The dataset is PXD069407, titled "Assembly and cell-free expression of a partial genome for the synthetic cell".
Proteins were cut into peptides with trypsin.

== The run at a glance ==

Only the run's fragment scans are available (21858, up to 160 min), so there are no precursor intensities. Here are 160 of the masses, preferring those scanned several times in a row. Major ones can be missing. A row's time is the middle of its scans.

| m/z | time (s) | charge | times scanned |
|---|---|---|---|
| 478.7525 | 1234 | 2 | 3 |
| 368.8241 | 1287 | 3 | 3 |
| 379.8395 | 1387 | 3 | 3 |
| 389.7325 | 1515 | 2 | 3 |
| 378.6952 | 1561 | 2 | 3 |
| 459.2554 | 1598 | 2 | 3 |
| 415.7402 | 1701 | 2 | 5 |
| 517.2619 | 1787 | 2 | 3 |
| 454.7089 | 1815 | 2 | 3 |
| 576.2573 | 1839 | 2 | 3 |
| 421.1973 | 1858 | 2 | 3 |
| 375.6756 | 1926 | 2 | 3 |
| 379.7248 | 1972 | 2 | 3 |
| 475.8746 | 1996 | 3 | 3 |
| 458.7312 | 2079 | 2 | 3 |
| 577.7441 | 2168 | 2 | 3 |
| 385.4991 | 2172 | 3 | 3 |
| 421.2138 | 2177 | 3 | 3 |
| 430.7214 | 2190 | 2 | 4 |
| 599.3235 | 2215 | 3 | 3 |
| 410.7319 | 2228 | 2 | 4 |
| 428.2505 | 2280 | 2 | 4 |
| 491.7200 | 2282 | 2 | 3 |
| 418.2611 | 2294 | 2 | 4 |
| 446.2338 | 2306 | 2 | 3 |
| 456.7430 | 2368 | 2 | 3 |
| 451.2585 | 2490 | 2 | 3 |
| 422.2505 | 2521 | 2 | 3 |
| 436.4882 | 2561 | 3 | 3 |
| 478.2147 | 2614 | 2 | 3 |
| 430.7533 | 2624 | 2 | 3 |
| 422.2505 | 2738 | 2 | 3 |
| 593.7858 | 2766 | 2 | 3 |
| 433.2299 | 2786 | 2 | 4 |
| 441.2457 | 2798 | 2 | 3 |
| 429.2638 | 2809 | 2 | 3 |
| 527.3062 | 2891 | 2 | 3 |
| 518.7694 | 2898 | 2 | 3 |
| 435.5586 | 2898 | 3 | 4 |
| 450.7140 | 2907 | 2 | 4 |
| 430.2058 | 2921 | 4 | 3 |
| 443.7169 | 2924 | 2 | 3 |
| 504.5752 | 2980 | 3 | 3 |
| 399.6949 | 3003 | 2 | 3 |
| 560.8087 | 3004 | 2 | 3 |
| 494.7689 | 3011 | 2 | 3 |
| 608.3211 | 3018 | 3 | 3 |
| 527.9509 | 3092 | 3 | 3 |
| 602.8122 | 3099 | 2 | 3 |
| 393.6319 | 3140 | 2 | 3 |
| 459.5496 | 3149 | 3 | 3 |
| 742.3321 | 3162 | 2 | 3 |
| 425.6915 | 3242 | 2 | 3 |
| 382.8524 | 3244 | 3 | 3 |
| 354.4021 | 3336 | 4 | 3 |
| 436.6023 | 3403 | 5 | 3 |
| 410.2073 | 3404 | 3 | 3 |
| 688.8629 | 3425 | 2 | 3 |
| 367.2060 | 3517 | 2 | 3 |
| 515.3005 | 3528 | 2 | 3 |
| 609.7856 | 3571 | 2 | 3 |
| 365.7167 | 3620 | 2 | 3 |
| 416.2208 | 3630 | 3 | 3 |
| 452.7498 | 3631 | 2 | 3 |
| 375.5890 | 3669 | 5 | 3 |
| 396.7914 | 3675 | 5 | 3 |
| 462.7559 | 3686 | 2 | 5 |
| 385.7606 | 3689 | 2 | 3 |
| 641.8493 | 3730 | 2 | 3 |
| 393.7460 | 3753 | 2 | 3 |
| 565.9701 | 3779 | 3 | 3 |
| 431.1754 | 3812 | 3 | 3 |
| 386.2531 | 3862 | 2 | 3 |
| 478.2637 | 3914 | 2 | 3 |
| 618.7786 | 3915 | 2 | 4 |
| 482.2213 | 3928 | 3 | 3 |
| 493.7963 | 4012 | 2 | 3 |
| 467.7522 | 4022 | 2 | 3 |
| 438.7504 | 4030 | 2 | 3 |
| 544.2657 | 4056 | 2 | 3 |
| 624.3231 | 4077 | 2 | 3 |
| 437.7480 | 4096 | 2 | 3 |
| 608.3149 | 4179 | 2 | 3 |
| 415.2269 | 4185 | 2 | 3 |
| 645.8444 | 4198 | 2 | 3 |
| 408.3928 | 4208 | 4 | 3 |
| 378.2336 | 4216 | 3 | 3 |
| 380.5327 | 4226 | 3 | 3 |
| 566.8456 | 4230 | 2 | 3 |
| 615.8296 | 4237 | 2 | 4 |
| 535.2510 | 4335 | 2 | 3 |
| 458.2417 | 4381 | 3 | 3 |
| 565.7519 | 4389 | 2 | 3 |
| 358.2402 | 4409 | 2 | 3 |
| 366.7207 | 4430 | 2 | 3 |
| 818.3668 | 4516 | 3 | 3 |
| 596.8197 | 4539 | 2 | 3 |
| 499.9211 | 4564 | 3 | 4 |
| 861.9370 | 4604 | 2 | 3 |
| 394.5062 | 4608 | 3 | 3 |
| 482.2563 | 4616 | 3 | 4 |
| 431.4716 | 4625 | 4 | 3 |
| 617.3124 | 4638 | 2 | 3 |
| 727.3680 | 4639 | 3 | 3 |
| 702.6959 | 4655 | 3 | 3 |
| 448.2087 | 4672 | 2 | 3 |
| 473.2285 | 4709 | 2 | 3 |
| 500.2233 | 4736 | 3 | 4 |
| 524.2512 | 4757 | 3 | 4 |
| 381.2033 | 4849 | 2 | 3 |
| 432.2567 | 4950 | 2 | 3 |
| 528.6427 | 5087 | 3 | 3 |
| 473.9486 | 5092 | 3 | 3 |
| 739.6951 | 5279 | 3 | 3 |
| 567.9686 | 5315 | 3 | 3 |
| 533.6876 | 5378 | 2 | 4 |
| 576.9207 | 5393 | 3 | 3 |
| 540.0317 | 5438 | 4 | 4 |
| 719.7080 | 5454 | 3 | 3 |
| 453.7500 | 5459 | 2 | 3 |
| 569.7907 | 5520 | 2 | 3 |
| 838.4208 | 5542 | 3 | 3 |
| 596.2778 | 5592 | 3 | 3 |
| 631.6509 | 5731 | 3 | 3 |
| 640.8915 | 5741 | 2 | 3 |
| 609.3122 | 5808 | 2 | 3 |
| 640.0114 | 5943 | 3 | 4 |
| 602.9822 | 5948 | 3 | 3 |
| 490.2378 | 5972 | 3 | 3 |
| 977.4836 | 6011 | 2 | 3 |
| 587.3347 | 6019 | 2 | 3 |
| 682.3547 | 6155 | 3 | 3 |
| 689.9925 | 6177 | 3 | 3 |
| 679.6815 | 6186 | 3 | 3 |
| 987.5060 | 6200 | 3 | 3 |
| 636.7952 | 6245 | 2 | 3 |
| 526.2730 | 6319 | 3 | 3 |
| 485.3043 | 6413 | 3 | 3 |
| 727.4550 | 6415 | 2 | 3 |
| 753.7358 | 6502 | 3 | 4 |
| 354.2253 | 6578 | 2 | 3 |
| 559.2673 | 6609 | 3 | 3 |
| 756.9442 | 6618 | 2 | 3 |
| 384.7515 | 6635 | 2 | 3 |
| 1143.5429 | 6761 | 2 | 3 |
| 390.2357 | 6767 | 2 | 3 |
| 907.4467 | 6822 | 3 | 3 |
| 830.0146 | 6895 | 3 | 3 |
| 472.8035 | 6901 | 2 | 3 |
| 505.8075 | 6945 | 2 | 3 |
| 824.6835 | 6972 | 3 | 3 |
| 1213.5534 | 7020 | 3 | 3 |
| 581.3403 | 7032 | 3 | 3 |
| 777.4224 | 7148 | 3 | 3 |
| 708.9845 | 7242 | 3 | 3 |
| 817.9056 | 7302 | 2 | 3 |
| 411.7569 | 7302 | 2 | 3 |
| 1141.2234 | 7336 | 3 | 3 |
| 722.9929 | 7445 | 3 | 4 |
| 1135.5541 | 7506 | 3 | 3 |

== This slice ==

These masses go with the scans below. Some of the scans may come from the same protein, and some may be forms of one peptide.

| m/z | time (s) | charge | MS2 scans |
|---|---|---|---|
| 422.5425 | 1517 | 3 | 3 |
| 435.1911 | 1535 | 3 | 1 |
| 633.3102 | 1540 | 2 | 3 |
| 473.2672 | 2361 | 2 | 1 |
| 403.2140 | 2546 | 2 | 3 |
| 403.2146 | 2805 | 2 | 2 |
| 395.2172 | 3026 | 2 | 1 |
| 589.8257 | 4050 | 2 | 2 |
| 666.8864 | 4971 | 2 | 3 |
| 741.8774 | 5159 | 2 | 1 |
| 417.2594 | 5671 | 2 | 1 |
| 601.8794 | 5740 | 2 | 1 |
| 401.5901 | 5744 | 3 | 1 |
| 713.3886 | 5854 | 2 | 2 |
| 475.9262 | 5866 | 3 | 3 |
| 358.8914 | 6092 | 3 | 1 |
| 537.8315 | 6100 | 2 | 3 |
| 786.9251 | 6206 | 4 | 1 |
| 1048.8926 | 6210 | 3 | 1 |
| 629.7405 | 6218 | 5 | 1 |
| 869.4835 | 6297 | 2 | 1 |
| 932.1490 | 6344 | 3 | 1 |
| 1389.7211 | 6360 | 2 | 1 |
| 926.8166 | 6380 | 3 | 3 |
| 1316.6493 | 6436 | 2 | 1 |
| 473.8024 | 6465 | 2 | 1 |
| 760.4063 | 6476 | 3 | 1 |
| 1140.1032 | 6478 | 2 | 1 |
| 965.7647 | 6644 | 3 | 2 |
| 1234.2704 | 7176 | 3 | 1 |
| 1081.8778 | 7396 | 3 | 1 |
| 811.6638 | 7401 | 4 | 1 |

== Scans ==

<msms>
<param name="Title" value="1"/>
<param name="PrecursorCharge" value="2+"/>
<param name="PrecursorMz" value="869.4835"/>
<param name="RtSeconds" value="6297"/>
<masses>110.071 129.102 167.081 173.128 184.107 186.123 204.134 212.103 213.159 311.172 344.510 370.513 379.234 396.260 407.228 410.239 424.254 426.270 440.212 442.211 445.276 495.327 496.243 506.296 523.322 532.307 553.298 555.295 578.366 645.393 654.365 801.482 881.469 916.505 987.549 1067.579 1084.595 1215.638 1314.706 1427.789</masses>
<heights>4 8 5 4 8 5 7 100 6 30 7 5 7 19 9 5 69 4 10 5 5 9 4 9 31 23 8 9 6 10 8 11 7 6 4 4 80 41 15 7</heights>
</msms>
First choice: PNVLVMPADGVISQLGK
How sure: confident
Ion assignments: 129.102 -> y1-H2O, 184.107 -> a2, 186.123 -> y2-H2O, 204.134 -> y2, 212.103 -> b2, 213.159 -> internal VL, 311.172 -> b3, 396.260 -> a4, 407.228 -> b4-NH3, 424.254 -> b4, 426.270 -> internal NVLV, 440.212 -> internal PADGV, 445.276 -> y4, 495.327 -> a5, 506.296 -> b5-NH3, 523.322 -> b5, 532.307 -> y5, 553.298 -> internal PADGVI, 645.393 -> y6, 654.365 -> b6, 801.482 -> y8, 916.505 -> y9, 987.549 -> y10, 1067.579 -> y11-NH3, 1084.595 -> y11, 1215.638 -> y12, 1314.706 -> y13, 1427.789 -> y14

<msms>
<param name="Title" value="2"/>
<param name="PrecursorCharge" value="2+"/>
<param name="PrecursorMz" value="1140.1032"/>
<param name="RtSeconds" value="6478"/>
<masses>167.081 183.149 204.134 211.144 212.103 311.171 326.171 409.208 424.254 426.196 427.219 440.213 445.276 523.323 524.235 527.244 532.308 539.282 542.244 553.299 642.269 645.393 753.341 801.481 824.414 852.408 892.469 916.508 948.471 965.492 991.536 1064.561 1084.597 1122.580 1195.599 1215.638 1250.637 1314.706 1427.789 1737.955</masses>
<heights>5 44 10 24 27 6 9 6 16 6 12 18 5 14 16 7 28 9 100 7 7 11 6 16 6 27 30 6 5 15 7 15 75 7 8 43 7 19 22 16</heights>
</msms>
Compared with scan 1, the neutral mass is about 541.24 Da heavier. The peaks in common include scan 1's y5, y6, y8, y9, y11, y12, y13 and y14. Moved by the same mass: that scan's b2 to 753.341 (b7 here), b3 to 852.408 (b8 here), b4 to 965.492 (b9 here), b5 to 1064.561 (b10 here), b6 to 1195.599 (b11 here).
First choice: PIDTDPNVLVMPADGVISQLGK
How sure: confident
Ion assignments: 183.149 -> a2, 204.134 -> y2, 211.144 -> b2, 212.103 -> internal PN, 311.171 -> internal PNV, 326.171 -> b3, 409.208 -> b4-H2O, 424.254 -> internal PNVL, 426.196 -> internal DPNV, 427.219 -> b4, 440.213 -> internal PADGV, 445.276 -> y4, 523.323 -> internal PNVLV, 524.235 -> b5-H2O, 532.308 -> y5, 542.244 -> b5, 553.299 -> internal PADGVI, 645.393 -> y6, 753.341 -> b7, 801.481 -> y8, 824.414 -> a8, 852.408 -> b8, 916.508 -> y9, 948.471 -> b9-NH3, 965.492 -> b9, 1064.561 -> b10, 1084.597 -> y11, 1195.599 -> b11, 1215.638 -> y12, 1314.706 -> y13, 1427.789 -> y14, 1737.955 -> y17

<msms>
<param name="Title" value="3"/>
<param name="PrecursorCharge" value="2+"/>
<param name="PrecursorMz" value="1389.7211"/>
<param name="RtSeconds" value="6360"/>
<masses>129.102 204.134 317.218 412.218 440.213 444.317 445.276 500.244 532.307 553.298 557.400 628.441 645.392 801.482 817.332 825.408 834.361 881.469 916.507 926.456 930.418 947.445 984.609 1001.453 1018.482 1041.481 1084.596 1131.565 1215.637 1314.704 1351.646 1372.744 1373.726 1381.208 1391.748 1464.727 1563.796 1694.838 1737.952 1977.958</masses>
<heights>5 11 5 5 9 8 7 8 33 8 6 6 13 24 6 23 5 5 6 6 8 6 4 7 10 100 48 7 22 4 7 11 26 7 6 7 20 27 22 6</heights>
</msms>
Compared with scan 2, this peptide measures about 499.24 Da heavier. Recurring here: scan 2's y5, y6, y8, y9, y11, y12, y13 and y17. Moved by the same mass: scan 2's b3 to 825.408 (b7 here), b4 to 926.456 (b8 here), b5 to 1041.481 (b9 here), b8 to 1351.646 (b12 here), b9 to 1464.727 (b13 here).
First choice: DEVRPIDTDPNVLVMPADGVISQLGK
How sure: confident
Ion assignments: 129.102 -> y1-H2O, 204.134 -> y2, 317.218 -> y3, 440.213 -> internal PADGV, 445.276 -> y4, 500.244 -> b4, 532.307 -> y5, 553.298 -> internal PADGVI, 645.392 -> y6, 801.482 -> y8, 825.408 -> b7, 916.507 -> y9, 926.456 -> b8, 1041.481 -> b9, 1084.596 -> y11, 1215.637 -> y12, 1314.704 -> y13, 1351.646 -> b12, 1381.208 -> parent-NH3 2+, 1464.727 -> b13, 1563.796 -> b14, 1694.838 -> b15, 1737.952 -> y17, 1977.958 -> b18

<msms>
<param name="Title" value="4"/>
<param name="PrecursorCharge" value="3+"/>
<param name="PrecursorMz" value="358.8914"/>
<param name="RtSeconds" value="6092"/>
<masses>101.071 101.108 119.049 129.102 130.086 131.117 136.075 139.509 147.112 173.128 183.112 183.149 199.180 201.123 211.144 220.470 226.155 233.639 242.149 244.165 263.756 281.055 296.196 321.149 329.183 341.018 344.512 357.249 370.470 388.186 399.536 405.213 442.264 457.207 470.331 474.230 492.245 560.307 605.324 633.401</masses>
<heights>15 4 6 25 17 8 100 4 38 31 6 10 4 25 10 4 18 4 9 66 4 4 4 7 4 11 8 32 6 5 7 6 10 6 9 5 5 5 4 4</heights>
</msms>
First choice: LSLQYILPK
How sure: confident
Ion assignments: 101.071 -> imm. Q, 101.108 -> imm. K, 129.102 -> y1-H2O, 130.086 -> y1-NH3, 136.075 -> imm. Y, 147.112 -> y1, 173.128 -> a2, 183.112 -> b2-H2O, 183.149 -> internal LP-CO, 201.123 -> b2, 211.144 -> internal LP, 226.155 -> y2-H2O, 242.149 -> internal LQ, 244.165 -> y2, 296.196 -> b3-H2O, 329.183 -> internal SLQ, 357.249 -> y3, 405.213 -> internal LQY, 442.264 -> b4, 470.331 -> y4, 492.245 -> internal SLQY, 605.324 -> b5, 633.401 -> y5

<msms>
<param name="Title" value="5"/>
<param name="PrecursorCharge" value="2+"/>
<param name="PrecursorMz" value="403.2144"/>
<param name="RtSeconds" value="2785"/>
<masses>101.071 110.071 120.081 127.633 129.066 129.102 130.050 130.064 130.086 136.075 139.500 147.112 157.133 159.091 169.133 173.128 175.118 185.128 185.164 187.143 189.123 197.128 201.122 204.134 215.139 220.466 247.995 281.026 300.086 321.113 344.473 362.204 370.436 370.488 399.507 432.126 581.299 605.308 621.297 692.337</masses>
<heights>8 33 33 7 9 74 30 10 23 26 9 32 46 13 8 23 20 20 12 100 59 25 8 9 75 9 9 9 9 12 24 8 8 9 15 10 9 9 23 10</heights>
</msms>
First choice: LAGW[+15.9949]GASK
How sure: likely
Ion assignments: 129.102 -> y1-H2O, 130.086 -> y1-NH3, 147.112 -> y1, 157.133 -> a2, 159.091 -> imm. W, 185.128 -> b2, 362.204 -> y4, 621.297 -> y6, 692.337 -> y7

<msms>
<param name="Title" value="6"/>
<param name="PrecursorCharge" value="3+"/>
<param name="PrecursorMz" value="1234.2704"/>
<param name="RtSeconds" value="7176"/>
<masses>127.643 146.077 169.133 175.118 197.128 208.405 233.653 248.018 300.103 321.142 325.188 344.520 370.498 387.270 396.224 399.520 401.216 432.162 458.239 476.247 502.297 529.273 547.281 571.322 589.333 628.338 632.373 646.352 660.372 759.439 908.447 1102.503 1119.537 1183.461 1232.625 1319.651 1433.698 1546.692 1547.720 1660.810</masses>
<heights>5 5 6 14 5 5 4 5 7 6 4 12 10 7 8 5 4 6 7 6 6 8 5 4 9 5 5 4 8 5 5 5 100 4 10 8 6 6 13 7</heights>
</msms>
First choice: AGISFLAVYDGSCFDPVQAVINNSLPNYNEDVLR
How sure: probable
Ion assignments: 169.133 -> internal PV-CO, 175.118 -> y1, 197.128 -> internal PV, 325.188 -> internal PVQ, 387.270 -> y3, 396.224 -> internal PVQA, 458.239 -> b5-H2O, 476.247 -> b5, 502.297 -> y4, 571.322 -> b6-H2O, 589.333 -> b6, 632.373 -> a7, 660.372 -> b7, 759.439 -> b8, 908.447 -> y7, 1102.503 -> y9-NH3, 1119.537 -> y9, 1232.625 -> y10, 1319.651 -> y11, 1433.698 -> y12, 1546.692 -> b15, 1547.720 -> y13, 1660.810 -> y14

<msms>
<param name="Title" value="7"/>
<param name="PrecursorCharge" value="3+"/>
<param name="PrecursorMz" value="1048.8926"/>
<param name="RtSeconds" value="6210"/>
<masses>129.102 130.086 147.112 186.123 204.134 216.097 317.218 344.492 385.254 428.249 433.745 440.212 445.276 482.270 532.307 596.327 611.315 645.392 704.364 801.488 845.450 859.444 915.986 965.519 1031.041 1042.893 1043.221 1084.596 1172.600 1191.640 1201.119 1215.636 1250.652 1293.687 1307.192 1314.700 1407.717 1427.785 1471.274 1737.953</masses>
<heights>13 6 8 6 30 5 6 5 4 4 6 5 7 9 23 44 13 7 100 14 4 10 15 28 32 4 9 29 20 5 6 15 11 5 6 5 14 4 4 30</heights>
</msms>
Against scan 3, the neutral mass is about 366.23 Da heavier. Shared peaks include scan 3's y4, y5, y6, y8, y11, y12, y13 and y17. Moved by the same mass: scan 3's b7 to 1191.640 (b10 here), b9 to 1407.717 (b12 here).
First choice: PLRDEVRPIDTDPNVLVMPADGVISQLGK
How sure: confident
Ion assignments: 129.102 -> y1-H2O, 130.086 -> y1-NH3, 147.112 -> y1, 186.123 -> y2-H2O, 204.134 -> y2, 216.097 -> internal SQ, 317.218 -> y3, 428.249 -> y4-NH3, 433.745 -> b7 2+, 440.212 -> internal PADGV, 445.276 -> y4, 482.270 -> b4, 532.307 -> y5, 596.327 -> b10 2+, 611.315 -> b5, 645.392 -> y6, 704.364 -> b12 2+, 801.488 -> y8, 859.444 -> b15 2+, 915.986 -> b16 2+, 965.519 -> b17 2+, 1031.041 -> b18 2+, 1042.893 -> parent-H2O 3+, 1043.221 -> parent-NH3 3+, 1084.596 -> y11, 1172.600 -> b21 2+, 1191.640 -> b10, 1201.119 -> b22 2+, 1215.636 -> y12, 1250.652 -> b23 2+, 1307.192 -> b24 2+, 1314.700 -> y13, 1407.717 -> b12, 1427.785 -> y14, 1471.274 -> b27 2+, 1737.953 -> y17

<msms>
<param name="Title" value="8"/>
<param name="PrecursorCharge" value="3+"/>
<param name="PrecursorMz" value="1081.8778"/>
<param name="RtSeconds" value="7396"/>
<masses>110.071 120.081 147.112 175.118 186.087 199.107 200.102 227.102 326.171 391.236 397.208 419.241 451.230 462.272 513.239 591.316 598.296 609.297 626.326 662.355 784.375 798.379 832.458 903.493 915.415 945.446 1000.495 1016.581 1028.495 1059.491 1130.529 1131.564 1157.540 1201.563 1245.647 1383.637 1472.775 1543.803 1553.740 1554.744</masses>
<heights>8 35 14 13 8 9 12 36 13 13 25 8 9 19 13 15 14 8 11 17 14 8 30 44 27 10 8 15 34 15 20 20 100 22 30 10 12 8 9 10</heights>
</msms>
First choice: HLAEFWMLEPEVAFANLNDIAGLAEAMLK
How sure: confident
Ion assignments: 110.071 -> imm. H, 120.081 -> imm. F, 147.112 -> y1, 186.087 -> internal AN, 199.107 -> internal EP-CO, 227.102 -> internal EP, 326.171 -> internal PEV, 391.236 -> y3, 397.208 -> internal PEVA, 451.230 -> b4, 462.272 -> y4, 591.316 -> y5, 598.296 -> b5, 662.355 -> y6, 784.375 -> b6, 832.458 -> y8, 903.493 -> y9, 915.415 -> b7, 1016.581 -> y10, 1028.495 -> b8, 1157.540 -> b9, 1245.647 -> y12, 1383.637 -> b11, 1472.775 -> y14, 1543.803 -> y15, 1553.740 -> b13, 1554.744 -> b13 isotope

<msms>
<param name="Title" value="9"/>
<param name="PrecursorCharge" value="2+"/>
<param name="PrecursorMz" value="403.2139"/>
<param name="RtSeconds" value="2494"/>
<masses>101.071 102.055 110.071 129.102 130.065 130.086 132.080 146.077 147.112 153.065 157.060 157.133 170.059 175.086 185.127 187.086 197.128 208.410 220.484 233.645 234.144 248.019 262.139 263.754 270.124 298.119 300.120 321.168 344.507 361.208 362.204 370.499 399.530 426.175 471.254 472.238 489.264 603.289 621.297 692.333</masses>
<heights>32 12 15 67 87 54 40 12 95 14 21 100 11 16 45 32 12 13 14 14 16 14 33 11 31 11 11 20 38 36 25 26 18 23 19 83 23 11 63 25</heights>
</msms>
First choice: LAGW[+15.9949]GASK
How sure: likely
Ion assignments: 129.102 -> y1-H2O, 130.086 -> y1-NH3, 147.112 -> y1, 157.133 -> a2, 185.127 -> b2, 234.144 -> y2, 362.204 -> y4, 603.289 -> y6-H2O, 621.297 -> y6, 692.333 -> y7

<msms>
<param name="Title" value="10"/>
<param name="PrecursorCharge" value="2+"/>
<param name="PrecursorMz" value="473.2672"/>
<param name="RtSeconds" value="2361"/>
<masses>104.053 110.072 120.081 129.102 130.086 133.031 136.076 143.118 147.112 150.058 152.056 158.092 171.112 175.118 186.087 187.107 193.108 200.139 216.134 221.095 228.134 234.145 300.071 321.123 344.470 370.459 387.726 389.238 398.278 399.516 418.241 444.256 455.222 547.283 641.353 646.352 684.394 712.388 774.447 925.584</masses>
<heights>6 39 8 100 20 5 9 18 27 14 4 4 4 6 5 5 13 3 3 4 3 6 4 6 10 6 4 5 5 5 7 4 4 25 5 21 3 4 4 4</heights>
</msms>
First choice: RLAGWGASK
How sure: likely
Ion assignments: 129.102 -> y1-H2O, 130.086 -> y1-NH3, 147.112 -> y1, 216.134 -> y2-H2O, 234.145 -> y2, 641.353 -> b6, 684.394 -> a7, 712.388 -> b7

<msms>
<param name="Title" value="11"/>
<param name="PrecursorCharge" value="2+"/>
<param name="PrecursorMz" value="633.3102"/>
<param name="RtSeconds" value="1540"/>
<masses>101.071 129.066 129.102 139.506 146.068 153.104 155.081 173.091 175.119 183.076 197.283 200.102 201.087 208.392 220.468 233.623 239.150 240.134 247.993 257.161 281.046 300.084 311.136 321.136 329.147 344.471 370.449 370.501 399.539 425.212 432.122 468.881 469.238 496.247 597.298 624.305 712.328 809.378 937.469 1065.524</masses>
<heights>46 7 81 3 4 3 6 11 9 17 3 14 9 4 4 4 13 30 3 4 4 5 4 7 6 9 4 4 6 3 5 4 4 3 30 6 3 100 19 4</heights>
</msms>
First choice: EAQKPDTASYR
How sure: confident
Ion assignments: 101.071 -> imm. Q, 173.091 -> a2, 175.119 -> y1, 183.076 -> b2-H2O, 200.102 -> internal AQ, 201.087 -> b2, 257.161 -> internal QK, 311.136 -> b3-H2O, 329.147 -> b3, 425.212 -> y3, 469.238 -> y8 2+, 496.247 -> y4, 597.298 -> y5, 624.305 -> parent-H2O 2+, 712.328 -> y6, 809.378 -> y7, 937.469 -> y8, 1065.524 -> y9

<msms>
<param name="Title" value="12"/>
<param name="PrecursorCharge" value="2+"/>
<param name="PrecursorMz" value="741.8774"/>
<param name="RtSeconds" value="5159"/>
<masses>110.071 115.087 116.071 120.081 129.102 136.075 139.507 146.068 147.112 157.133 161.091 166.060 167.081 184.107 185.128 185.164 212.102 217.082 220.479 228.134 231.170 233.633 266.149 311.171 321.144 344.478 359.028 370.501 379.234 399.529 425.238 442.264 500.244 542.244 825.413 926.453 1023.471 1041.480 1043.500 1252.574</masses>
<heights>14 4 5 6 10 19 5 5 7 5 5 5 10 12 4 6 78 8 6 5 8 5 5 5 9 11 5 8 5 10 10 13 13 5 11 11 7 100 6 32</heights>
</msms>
Against scan 3, this peptide measures about 1295.69 Da lighter. Recurring here: that scan's b4, b7, b8 and b9. Shifted by that mass: scan 3's y17 to 442.264 (y4 here).
First choice: DEVRPIDTDPNVL
How sure: probable
Ion assignments: 184.107 -> internal PN-CO, 212.102 -> internal PN, 217.082 -> a2, 231.170 -> y2, 311.171 -> internal PNV, 425.238 -> y4-NH3, 442.264 -> y4, 500.244 -> b4, 542.244 -> internal PIDTD, 825.413 -> b7, 926.453 -> b8, 1023.471 -> b9-H2O, 1041.480 -> b9, 1252.574 -> b11

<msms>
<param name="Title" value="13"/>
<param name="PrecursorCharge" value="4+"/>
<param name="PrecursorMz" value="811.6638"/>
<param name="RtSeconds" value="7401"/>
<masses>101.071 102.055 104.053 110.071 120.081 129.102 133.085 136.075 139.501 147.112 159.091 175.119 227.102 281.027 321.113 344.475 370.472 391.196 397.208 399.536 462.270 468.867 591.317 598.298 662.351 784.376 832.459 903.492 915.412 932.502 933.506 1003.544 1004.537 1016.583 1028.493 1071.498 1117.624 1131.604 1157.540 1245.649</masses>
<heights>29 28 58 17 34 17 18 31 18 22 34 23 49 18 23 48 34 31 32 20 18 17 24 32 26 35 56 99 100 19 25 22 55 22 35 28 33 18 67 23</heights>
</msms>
The same neutral mass as scan 8, in a different charge state and at about the same time. Shared peaks include scan 8's y1, y4, y5, y6, y8, y9, y10 and y12.
First choice: HLAEFWMLEPEVAFANLNDIAGLAEAMLK
How sure: confident
Ion assignments: 102.055 -> imm. E, 104.053 -> imm. M, 110.071 -> imm. H, 120.081 -> imm. F, 129.102 -> y1-H2O, 147.112 -> y1, 159.091 -> imm. W, 227.102 -> internal EP, 397.208 -> internal PEVA, 462.270 -> y4, 591.317 -> y5, 598.298 -> b5, 662.351 -> y6, 784.376 -> b6, 832.459 -> y8, 903.492 -> y9, 915.412 -> b7, 1016.583 -> y10, 1028.493 -> b8, 1131.604 -> y11, 1157.540 -> b9, 1245.649 -> y12

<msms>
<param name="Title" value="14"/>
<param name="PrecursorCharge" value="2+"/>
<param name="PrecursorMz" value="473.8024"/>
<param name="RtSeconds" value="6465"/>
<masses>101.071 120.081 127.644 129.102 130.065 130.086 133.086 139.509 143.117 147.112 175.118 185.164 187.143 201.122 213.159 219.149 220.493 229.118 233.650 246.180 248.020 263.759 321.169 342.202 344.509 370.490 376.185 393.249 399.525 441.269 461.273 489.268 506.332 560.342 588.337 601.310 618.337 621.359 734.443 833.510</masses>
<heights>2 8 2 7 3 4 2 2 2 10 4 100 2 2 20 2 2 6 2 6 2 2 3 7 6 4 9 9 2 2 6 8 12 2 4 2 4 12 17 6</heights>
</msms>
First choice: LVIDLFVK
How sure: confident
Ion assignments: 120.081 -> imm. F, 129.102 -> y1-H2O, 130.086 -> y1-NH3, 147.112 -> y1, 185.164 -> a2, 201.122 -> internal ID-CO, 213.159 -> b2, 229.118 -> internal ID, 246.180 -> y2, 342.202 -> internal IDL, 376.185 -> internal DLF, 393.249 -> y3, 441.269 -> b4, 489.268 -> internal IDLF, 506.332 -> y4, 621.359 -> y5, 734.443 -> y6, 833.510 -> y7

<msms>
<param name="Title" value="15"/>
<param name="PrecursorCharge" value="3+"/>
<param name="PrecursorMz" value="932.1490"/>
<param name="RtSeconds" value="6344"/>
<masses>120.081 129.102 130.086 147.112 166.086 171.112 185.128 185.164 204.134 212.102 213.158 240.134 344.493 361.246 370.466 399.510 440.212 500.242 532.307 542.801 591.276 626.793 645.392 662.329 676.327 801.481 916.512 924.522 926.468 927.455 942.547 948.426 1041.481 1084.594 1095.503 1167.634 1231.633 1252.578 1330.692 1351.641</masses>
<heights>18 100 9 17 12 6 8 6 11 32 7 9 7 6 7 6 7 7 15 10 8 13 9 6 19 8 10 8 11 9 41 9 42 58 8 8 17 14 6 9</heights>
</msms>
Against scan 3, this peptide measures about 16.00 Da heavier. Recurring here: that scan's b9, b12, y2, y5, y6, y8, y9 and y11. Moved by the same mass: that scan's y12 to 1231.633, y13 to 1330.692.
First choice: DEVRPIDTDPNVLVM[+15.9949]PADGVISQLGK
How sure: confident
Ion assignments: 129.102 -> y1-H2O, 130.086 -> y1-NH3, 147.112 -> y1, 171.112 -> internal LG, 185.164 -> internal VL-CO, 204.134 -> y2, 212.102 -> internal PN, 213.158 -> internal VL, 440.212 -> internal PADGV, 500.242 -> b4, 532.307 -> y5, 542.801 -> y11 2+, 626.793 -> b11 2+, 645.392 -> y6, 676.327 -> b12 2+, 801.481 -> y8, 916.512 -> y9, 1041.481 -> b9, 1084.594 -> y11, 1167.634 -> y12-CH4SO, 1231.633 -> y12, 1252.578 -> b11, 1330.692 -> y13, 1351.641 -> b12

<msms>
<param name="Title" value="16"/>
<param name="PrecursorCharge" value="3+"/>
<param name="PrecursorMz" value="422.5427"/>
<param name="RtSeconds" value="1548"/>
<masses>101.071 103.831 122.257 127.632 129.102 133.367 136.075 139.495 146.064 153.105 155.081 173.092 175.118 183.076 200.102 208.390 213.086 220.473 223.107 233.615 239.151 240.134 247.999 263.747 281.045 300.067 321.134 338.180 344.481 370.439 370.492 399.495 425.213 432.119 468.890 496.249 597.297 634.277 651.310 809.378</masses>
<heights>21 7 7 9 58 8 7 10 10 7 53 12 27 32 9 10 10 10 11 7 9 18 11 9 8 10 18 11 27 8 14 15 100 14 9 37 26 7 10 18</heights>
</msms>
Same neutral mass as scan 11, in a different charge state and at about the same time. Recurring here: that scan's y1, y3, y4, y5 and y7.
First choice: EAQKPDTASYR
How sure: confident
Ion assignments: 101.071 -> imm. Q, 136.075 -> imm. Y, 173.092 -> a2, 175.118 -> y1, 183.076 -> b2-H2O, 338.180 -> y2, 425.213 -> y3, 496.249 -> y4, 597.297 -> y5, 651.310 -> b6-H2O, 809.378 -> y7

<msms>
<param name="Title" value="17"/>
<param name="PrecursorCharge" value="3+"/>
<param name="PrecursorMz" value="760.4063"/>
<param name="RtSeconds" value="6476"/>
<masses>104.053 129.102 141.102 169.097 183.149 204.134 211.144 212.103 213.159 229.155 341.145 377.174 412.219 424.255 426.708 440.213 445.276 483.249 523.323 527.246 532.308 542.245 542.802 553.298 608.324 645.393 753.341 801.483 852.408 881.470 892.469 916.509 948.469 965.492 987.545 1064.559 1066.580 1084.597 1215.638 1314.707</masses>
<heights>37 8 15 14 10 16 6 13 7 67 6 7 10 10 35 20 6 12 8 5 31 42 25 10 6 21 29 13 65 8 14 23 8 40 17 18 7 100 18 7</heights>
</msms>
The same neutral mass as scan 2, in a different charge state and at about the same time. The peaks in common include that scan's y4, y5, y6, y8, y9, y11, y12 and y13.
First choice: PIDTDPNVLVMPADGVISQLGK
How sure: confident
Ion assignments: 104.053 -> imm. M, 129.102 -> y1-H2O, 141.102 -> internal PA-CO, 169.097 -> internal PA, 183.149 -> a2, 204.134 -> y2, 211.144 -> b2, 212.103 -> internal PN, 213.159 -> internal VL, 341.145 -> internal PADG, 424.255 -> internal PNVL, 440.213 -> internal PADGV, 445.276 -> y4, 523.323 -> internal PNVLV, 532.308 -> y5, 542.245 -> b5, 542.802 -> y11 2+, 553.298 -> internal PADGVI, 608.324 -> y12 2+, 645.393 -> y6, 753.341 -> b7, 801.483 -> y8, 852.408 -> b8, 916.509 -> y9, 948.469 -> b9-NH3, 965.492 -> b9, 987.545 -> y10, 1064.559 -> b10, 1066.580 -> y11-H2O, 1084.597 -> y11, 1215.638 -> y12, 1314.707 -> y13

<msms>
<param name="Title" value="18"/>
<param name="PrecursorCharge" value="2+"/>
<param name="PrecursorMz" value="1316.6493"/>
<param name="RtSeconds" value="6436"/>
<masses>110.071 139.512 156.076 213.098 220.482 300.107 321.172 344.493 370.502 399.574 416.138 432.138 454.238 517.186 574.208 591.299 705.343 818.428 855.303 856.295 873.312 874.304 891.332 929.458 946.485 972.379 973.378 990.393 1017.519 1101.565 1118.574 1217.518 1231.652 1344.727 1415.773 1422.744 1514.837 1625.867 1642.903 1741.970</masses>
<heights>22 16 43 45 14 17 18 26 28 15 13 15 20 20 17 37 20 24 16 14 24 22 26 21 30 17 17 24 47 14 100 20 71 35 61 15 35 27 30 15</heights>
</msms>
First choice: DANDTGSTEVQVALLTAQINHLQGH
How sure: confident
Ion assignments: 110.071 -> imm. H, 156.076 -> y1, 213.098 -> y2, 416.138 -> b4, 454.238 -> y4, 517.186 -> b5, 574.208 -> b6, 591.299 -> y5, 705.343 -> y6, 818.428 -> y7, 873.312 -> b9-H2O, 874.304 -> b9-NH3, 891.332 -> b9, 929.458 -> y8-NH3, 946.485 -> y8, 972.379 -> b10-H2O, 973.378 -> b10-NH3, 990.393 -> b10, 1017.519 -> y9, 1118.574 -> y10, 1217.518 -> b12, 1231.652 -> y11, 1344.727 -> y12, 1415.773 -> y13, 1514.837 -> y14, 1625.867 -> y15-NH3, 1642.903 -> y15, 1741.970 -> y16

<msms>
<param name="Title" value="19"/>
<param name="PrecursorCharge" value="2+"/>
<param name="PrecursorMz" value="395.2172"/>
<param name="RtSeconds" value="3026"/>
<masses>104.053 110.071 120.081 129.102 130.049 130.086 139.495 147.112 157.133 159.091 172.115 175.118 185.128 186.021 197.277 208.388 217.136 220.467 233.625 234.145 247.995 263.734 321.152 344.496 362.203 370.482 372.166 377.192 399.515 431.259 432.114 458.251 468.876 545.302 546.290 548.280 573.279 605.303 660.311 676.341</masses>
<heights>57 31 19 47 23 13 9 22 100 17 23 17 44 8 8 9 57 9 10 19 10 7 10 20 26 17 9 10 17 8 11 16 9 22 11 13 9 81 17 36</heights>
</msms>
First choice: LAGWGASK
How sure: confident
Ion assignments: 129.102 -> y1-H2O, 130.086 -> y1-NH3, 147.112 -> y1, 157.133 -> a2, 159.091 -> imm. W, 185.128 -> b2, 234.145 -> y2, 362.203 -> y4, 372.166 -> internal AGWG, 548.280 -> y5, 605.303 -> y6, 676.341 -> y7

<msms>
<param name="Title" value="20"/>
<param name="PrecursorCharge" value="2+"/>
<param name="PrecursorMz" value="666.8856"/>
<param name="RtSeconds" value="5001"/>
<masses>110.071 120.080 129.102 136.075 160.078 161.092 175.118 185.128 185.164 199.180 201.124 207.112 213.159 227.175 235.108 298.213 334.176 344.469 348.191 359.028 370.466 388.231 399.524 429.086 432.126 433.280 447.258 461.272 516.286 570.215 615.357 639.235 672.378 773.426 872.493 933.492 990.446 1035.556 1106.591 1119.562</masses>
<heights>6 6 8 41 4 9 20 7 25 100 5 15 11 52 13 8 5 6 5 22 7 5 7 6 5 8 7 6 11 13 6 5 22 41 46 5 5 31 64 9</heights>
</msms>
First choice: LIAYVTGVQNVR
How sure: confident
Ion assignments: 136.075 -> imm. Y, 175.118 -> y1, 185.128 -> internal IA, 199.180 -> a2, 201.124 -> internal VT, 207.112 -> internal AY-CO, 227.175 -> b2, 235.108 -> internal AY, 298.213 -> b3, 334.176 -> internal AYV, 348.191 -> internal IAY, 388.231 -> y3, 433.280 -> a4, 447.258 -> internal IAYV, 461.272 -> b4, 516.286 -> y4, 615.357 -> y5, 672.378 -> y6, 773.426 -> y7, 872.493 -> y8, 1035.556 -> y9, 1106.591 -> y10

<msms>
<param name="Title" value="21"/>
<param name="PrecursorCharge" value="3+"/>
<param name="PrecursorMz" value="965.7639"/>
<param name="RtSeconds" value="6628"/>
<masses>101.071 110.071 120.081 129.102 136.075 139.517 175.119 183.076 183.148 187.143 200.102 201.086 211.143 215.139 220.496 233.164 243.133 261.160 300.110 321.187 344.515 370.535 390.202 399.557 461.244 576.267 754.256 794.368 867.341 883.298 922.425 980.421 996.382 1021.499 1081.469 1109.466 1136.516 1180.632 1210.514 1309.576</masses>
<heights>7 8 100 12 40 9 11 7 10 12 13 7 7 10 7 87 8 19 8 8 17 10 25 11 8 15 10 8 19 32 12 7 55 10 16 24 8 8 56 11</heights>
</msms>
First choice: FIEADFAQVDYTDAVTILENC[+305.0682]GR
How sure: probable
Ion assignments: 101.071 -> imm. Q, 120.081 -> imm. F, 136.075 -> imm. Y, 175.119 -> y1, 183.076 -> internal EA-H2O, 187.143 -> internal TI-CO, 200.102 -> internal AQ, 201.086 -> internal EA, 215.139 -> internal TI, 233.164 -> a2, 243.133 -> internal IE, 261.160 -> b2, 390.202 -> b3, 461.244 -> b4, 576.267 -> b5, 754.256 -> y4, 794.368 -> b7, 883.298 -> y5, 922.425 -> b8, 996.382 -> y6, 1021.499 -> b9, 1109.466 -> y7, 1136.516 -> b10, 1210.514 -> y8, 1309.576 -> y9

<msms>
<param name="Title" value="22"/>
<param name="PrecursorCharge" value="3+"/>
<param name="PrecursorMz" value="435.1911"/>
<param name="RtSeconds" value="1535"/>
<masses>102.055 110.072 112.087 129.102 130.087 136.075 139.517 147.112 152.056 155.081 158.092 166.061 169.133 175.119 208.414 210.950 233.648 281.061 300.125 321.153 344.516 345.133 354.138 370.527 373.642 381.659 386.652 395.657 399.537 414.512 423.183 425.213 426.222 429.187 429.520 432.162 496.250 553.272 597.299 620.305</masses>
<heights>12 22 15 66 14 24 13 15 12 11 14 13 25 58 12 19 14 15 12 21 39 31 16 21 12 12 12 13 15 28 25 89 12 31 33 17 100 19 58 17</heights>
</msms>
First choice: EAQKPDTASYR and a calcium ion in place of two protons (+37.947 Da), position not fixed by the fragments
How sure: possible
Ion assignments: 102.055 -> a1, 112.087 -> imm. R-NH3, 136.075 -> imm. Y, 158.092 -> y1-NH3, 175.119 -> y1, 321.153 -> y2-NH3, 345.133 -> b6-H2O 2+, 354.138 -> b6 2+, 395.657 -> b7-H2O 2+, 425.213 -> y3, 429.187 -> parent-H2O 3+, 429.520 -> parent-NH3 3+, 496.250 -> y4, 597.299 -> y5

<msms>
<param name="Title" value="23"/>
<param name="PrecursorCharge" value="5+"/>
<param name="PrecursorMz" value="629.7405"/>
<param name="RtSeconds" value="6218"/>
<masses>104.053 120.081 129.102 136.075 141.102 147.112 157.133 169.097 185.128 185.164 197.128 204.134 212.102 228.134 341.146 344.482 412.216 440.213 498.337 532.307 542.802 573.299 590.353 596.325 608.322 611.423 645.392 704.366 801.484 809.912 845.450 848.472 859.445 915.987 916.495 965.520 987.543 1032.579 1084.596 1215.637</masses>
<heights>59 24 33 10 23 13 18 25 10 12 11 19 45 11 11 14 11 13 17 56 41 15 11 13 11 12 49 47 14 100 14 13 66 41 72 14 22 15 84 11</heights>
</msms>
The same neutral mass as scan 7, at another charge and at about the same time. The peaks in common include scan 7's b17 2+, y1, y2, y5, y6, y8, y11 and y12.
First choice: PLRDEVRPIDTDPNVLVMPADGVISQLGK
How sure: confident
Ion assignments: 104.053 -> imm. M, 129.102 -> y1-H2O, 141.102 -> internal PA-CO, 147.112 -> y1, 169.097 -> internal PA, 204.134 -> y2, 212.102 -> internal PN, 341.146 -> internal PADG, 440.213 -> internal PADGV, 532.307 -> y5, 542.802 -> y11 2+, 573.299 -> b15 3+, 596.325 -> b10 2+, 608.322 -> y12 2+, 645.392 -> y6, 704.366 -> b12 2+, 801.484 -> y8, 809.912 -> b14 2+, 845.450 -> y24 3+, 848.472 -> b7-H2O, 859.445 -> b15 2+, 915.987 -> b16 2+, 916.495 -> b16 2+ isotope, 965.520 -> b17 2+, 987.543 -> y10, 1084.596 -> y11, 1215.637 -> y12

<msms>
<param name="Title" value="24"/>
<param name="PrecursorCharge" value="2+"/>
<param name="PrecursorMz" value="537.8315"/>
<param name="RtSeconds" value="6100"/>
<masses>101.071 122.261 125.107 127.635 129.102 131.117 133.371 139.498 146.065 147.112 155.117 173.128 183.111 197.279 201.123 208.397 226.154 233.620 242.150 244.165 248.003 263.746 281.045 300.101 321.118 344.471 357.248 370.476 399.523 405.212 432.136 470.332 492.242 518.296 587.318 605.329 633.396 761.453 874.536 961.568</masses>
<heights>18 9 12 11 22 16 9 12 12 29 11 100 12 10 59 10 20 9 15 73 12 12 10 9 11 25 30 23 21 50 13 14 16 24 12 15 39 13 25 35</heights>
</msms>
Same neutral mass as scan 4, in a different charge state and at about the same time. The peaks in common include scan 4's b2, b5, y1, y2, y3, y4 and y5.
First choice: LSLQYILPK
How sure: confident
Ion assignments: 101.071 -> imm. Q, 129.102 -> y1-H2O, 147.112 -> y1, 173.128 -> a2, 183.111 -> b2-H2O, 201.123 -> b2, 226.154 -> y2-H2O, 242.150 -> internal LQ, 244.165 -> y2, 357.248 -> y3, 405.212 -> internal LQY, 470.332 -> y4, 492.242 -> internal SLQY, 518.296 -> internal LQYI, 587.318 -> b5-H2O, 605.329 -> b5, 633.396 -> y5, 761.453 -> y6, 874.536 -> y7, 961.568 -> y8

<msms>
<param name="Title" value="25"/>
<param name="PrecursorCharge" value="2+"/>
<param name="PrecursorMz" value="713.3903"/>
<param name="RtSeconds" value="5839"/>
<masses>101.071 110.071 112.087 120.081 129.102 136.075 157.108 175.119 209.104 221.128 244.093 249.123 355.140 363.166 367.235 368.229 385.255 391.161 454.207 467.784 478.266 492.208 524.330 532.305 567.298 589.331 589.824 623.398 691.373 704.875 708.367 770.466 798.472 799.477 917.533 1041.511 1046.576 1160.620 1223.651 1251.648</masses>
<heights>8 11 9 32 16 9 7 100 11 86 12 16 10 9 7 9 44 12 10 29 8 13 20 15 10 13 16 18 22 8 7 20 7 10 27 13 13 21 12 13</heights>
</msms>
First choice: TFNEFFVRPLR
How sure: probable
Ion assignments: 112.087 -> imm. R-NH3, 120.081 -> imm. F, 157.108 -> y1-H2O, 175.119 -> y1, 221.128 -> a2, 244.093 -> internal NE, 249.123 -> b2, 363.166 -> b3, 368.229 -> y3-NH3, 385.255 -> y3, 391.161 -> internal FNE, 467.784 -> y7 2+, 492.208 -> b4, 524.330 -> y4-NH3, 532.305 -> y8 2+, 589.331 -> y9 2+, 623.398 -> y5-NH3, 704.875 -> parent-NH3 2+, 770.466 -> y6-NH3, 917.533 -> y7-NH3, 1041.511 -> b8, 1046.576 -> y8-NH3, 1160.620 -> y9-NH3, 1223.651 -> a10, 1251.648 -> b10

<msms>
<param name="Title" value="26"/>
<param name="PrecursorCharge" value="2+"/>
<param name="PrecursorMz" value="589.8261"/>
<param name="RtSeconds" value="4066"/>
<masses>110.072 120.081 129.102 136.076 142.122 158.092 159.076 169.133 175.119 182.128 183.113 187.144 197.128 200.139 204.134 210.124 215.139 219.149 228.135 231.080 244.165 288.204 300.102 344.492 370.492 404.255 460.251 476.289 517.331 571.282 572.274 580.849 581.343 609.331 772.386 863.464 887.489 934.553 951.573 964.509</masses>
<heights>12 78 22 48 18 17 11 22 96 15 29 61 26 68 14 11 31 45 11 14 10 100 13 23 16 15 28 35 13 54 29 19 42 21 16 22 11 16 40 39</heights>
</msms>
First choice: LTTGCSVIVTGK
How sure: probable
Ion assignments: 129.102 -> y1-H2O, 187.144 -> a2, 197.128 -> b2-H2O, 204.134 -> y2, 215.139 -> b2, 404.255 -> y4, 517.331 -> y5, 863.464 -> y9, 964.509 -> y10

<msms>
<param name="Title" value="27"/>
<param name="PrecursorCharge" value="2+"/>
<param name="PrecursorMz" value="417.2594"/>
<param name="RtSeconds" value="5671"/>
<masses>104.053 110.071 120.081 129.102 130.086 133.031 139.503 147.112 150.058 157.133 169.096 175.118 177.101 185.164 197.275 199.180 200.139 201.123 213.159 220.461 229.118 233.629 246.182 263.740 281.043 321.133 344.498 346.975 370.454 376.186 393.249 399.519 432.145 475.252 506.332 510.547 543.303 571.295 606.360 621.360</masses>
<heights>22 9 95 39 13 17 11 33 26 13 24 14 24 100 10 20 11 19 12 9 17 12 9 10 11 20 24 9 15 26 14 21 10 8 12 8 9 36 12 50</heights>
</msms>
Compared with scan 14, the neutral mass is about 113.09 Da lighter. Shared peaks include scan 14's y1, y2, y3, y4 and y5.
First choice: VIDLFVK
How sure: confident
Ion assignments: 120.081 -> imm. F, 129.102 -> y1-H2O, 130.086 -> y1-NH3, 147.112 -> y1, 185.164 -> a2, 213.159 -> b2, 246.182 -> y2, 376.186 -> internal DLF, 393.249 -> y3, 475.252 -> internal DLFV, 506.332 -> y4, 621.360 -> y5

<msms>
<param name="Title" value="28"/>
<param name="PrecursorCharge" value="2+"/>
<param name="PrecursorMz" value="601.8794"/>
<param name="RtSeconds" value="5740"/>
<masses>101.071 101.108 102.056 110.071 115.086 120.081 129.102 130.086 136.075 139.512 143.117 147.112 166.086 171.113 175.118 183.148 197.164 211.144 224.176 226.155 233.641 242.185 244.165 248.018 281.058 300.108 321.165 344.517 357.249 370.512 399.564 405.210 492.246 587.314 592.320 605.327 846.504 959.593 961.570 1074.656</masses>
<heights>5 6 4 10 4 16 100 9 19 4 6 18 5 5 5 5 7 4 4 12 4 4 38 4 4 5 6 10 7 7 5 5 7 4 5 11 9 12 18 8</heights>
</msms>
Compared with scan 4, the neutral mass is about 128.09 Da heavier. The peaks in common include that scan's y1, y2 and y3.
First choice: KLSLQYILPK
How sure: confident
Ion assignments: 101.071 -> imm. Q, 101.108 -> a1, 129.102 -> y1-H2O, 130.086 -> y1-NH3, 136.075 -> imm. Y, 147.112 -> y1, 224.176 -> b2-H2O, 226.155 -> y2-H2O, 242.185 -> b2, 244.165 -> y2, 357.249 -> y3, 405.210 -> internal LQY, 492.246 -> internal SLQY, 846.504 -> b7, 959.593 -> b8, 961.570 -> y8, 1074.656 -> y9

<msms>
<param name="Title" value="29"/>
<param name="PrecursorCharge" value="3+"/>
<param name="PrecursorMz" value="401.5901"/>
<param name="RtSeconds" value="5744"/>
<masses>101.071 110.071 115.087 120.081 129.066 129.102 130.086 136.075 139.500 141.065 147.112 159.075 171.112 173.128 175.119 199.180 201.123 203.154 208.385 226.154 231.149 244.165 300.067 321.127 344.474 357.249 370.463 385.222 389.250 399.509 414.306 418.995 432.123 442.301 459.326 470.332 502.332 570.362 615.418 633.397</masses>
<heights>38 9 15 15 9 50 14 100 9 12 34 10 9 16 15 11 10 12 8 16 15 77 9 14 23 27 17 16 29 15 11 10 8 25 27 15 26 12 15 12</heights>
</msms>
The same neutral mass as scan 28, in a different charge state and at about the same time. Recurring here: scan 28's y1, y2 and y3.
First choice: KLSLQYILPK
How sure: confident
Ion assignments: 101.071 -> imm. Q, 129.102 -> y1-H2O, 130.086 -> y1-NH3, 136.075 -> imm. Y, 147.112 -> y1, 226.154 -> y2-H2O, 244.165 -> y2, 357.249 -> y3, 414.306 -> a4, 442.301 -> b4, 470.332 -> y4, 570.362 -> b5, 633.397 -> y5

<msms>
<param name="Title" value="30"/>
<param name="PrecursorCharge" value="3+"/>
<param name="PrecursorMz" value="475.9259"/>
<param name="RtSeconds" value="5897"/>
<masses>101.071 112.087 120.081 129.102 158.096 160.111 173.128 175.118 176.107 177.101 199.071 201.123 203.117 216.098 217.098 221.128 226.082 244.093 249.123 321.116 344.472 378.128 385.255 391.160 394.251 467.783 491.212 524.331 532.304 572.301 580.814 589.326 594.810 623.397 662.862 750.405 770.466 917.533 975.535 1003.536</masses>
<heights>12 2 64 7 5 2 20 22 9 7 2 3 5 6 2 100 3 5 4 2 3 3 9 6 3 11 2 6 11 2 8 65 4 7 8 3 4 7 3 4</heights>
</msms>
The same neutral mass as scan 25, in a different charge state. The peaks in common include scan 25's b2, y1, y3, y7 2+, y8 2+ and y9 2+.
First choice: TFNEFFVRPLR
How sure: confident
Ion assignments: 112.087 -> imm. R-NH3, 120.081 -> imm. F, 175.118 -> y1, 216.098 -> internal NE-CO, 221.128 -> a2, 226.082 -> internal NE-H2O, 244.093 -> internal NE, 249.123 -> b2, 385.255 -> y3, 391.160 -> internal FNE, 394.251 -> y6 2+, 467.783 -> y7 2+, 524.331 -> y4-NH3, 532.304 -> y8 2+, 580.814 -> y9-NH3 2+, 589.326 -> y9 2+, 623.397 -> y5-NH3, 662.862 -> y10 2+, 770.466 -> y6-NH3, 917.533 -> y7-NH3

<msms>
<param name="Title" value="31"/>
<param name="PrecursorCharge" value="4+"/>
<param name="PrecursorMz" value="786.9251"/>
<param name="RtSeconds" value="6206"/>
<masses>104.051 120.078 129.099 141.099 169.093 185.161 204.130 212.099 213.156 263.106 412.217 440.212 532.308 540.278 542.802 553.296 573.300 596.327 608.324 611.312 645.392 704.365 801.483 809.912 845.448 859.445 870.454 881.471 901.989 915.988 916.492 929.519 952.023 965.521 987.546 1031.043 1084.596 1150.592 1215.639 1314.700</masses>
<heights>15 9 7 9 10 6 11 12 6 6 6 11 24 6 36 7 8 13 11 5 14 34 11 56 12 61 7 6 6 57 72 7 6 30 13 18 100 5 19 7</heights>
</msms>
Same neutral mass as scan 23, in a different charge state and at about the same time. The peaks in common include that scan's y5, y6, y8, y10, y11, y11 2+, y12 and y12 2+.
First choice: PLRDEVRPIDTDPNVLVMPADGVISQLGK
How sure: probable
Ion assignments: 104.051 -> imm. M, 440.212 -> internal PADGV, 532.308 -> y5, 540.278 -> b14 3+, 542.802 -> y11 2+, 553.296 -> internal PADGVI, 573.300 -> b15 3+, 596.327 -> b10 2+, 608.324 -> y12 2+, 611.312 -> b5, 645.392 -> y6, 704.365 -> b12 2+, 801.483 -> y8, 809.912 -> b14 2+, 859.445 -> b15 2+, 915.988 -> b16 2+, 916.492 -> b16 2+ isotope, 965.521 -> b17 2+, 987.546 -> y10, 1031.043 -> b18 2+, 1084.596 -> y11, 1215.639 -> y12, 1314.700 -> y13

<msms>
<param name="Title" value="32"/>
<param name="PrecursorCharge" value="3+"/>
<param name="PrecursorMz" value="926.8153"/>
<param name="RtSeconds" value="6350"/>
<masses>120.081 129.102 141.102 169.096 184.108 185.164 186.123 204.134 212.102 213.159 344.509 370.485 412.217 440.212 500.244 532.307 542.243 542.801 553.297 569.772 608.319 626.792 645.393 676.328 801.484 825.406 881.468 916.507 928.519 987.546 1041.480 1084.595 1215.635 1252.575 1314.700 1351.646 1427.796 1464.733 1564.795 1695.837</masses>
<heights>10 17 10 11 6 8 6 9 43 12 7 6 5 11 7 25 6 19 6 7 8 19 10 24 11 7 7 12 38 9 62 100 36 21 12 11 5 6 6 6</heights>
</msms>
Same neutral mass as scan 3, in a different charge state and at about the same time. The peaks in common include scan 3's y2, y5, y6, y8, y9, y11, y12 and y13.
First choice: DEVRPIDTDPNVLVMPADGVISQLGK
How sure: confident
Ion assignments: 129.102 -> y1-H2O, 141.102 -> internal PA-CO, 169.096 -> internal PA, 184.108 -> internal PN-CO, 185.164 -> internal VL-CO, 186.123 -> y2-H2O, 204.134 -> y2, 212.102 -> internal PN, 213.159 -> internal VL, 440.212 -> internal PADGV, 500.244 -> b4, 532.307 -> y5, 542.243 -> internal PIDTD, 542.801 -> y11 2+, 553.297 -> internal PADGVI, 569.772 -> b10 2+, 608.319 -> y12 2+, 626.792 -> b11 2+, 645.393 -> y6, 676.328 -> b12 2+, 801.484 -> y8, 825.406 -> b7, 916.507 -> y9, 987.546 -> y10, 1041.480 -> b9, 1084.595 -> y11, 1215.635 -> y12, 1252.575 -> b11, 1314.700 -> y13, 1351.646 -> b12, 1427.796 -> y14, 1464.733 -> b13

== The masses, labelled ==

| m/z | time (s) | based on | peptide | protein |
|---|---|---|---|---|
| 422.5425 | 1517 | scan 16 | EAQKPDTASYR | psd |
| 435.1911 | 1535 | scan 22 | EAQKPDTASYR and a calcium ion in place of two protons (+37.947 Da), position not fixed by the fragments (only a guess) | psd, if the peptide is right |
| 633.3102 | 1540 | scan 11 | EAQKPDTASYR | psd |
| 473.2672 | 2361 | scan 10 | RLAGWGASK (uncertain) | psd, if the peptide is right |
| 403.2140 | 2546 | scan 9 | LAGW[+15.9949]GASK (uncertain) | psd, if the peptide is right |
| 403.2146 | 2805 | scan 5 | LAGW[+15.9949]GASK (uncertain) | psd, if the peptide is right |
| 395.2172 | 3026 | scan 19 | LAGWGASK | psd |
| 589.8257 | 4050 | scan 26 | LTTGCSVIVTGK | asnS |
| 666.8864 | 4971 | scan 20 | LIAYVTGVQNVR | asnS |
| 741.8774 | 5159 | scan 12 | DEVRPIDTDPNVL | psd |
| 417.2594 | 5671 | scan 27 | VIDLFVK | psd |
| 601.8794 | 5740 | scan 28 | KLSLQYILPK | psd |
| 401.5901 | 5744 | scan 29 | KLSLQYILPK | psd |
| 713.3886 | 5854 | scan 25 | TFNEFFVRPLR | psd |
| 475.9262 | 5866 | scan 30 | TFNEFFVRPLR | psd |
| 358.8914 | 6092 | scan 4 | LSLQYILPK | psd |
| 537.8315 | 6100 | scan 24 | LSLQYILPK | psd |
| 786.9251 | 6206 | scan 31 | PLRDEVRPIDTDPNVLVMPADGVISQLGK | psd |
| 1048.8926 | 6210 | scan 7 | PLRDEVRPIDTDPNVLVMPADGVISQLGK | psd |
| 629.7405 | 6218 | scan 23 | PLRDEVRPIDTDPNVLVMPADGVISQLGK | psd |
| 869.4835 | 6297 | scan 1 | PNVLVMPADGVISQLGK | psd |
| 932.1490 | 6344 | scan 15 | DEVRPIDTDPNVLVM[+15.9949]PADGVISQLGK | psd |
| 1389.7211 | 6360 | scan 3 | DEVRPIDTDPNVLVMPADGVISQLGK | psd |
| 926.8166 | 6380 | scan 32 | DEVRPIDTDPNVLVMPADGVISQLGK | psd |
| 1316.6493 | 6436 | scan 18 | DANDTGSTEVQVALLTAQINHLQGH | rpsO |
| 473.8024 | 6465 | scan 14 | LVIDLFVK | psd |
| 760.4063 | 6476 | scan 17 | PIDTDPNVLVMPADGVISQLGK | psd |
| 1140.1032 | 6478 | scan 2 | PIDTDPNVLVMPADGVISQLGK | psd |
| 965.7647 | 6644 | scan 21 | FIEADFAQVDYTDAVTILENC[+305.0682]GR | asnS |
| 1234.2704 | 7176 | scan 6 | AGISFLAVYDGSCFDPVQAVINNSLPNYNEDVLR | asnS |
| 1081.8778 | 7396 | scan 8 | HLAEFWMLEPEVAFANLNDIAGLAEAMLK | asnS |
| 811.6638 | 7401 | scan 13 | HLAEFWMLEPEVAFANLNDIAGLAEAMLK | asnS |

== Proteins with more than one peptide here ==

- Scans 1, 2, 3, 4, 7, 11, 12, 14, 15, 16, 17, 19, 23, 24, 25, 27, 28, 29, 30, 31 and 32: 12 peptides of Phosphatidylserine decarboxylase proenzyme (psd, P0A8K3, Escherichia coli). These scans cover residues 6-15, 21-28, 36-43 and 51-98 of its 322 residues. Scans 5, 9, 10 and 22 may belong here too.
- Scans 6, 8, 13, 20, 21 and 26: 5 peptides of Asparagine--tRNA ligase (asnS, P0A8M0, Escherichia coli). These scans cover residues 34-79, 243-271, 303-325 and 441-452 of its 466 residues.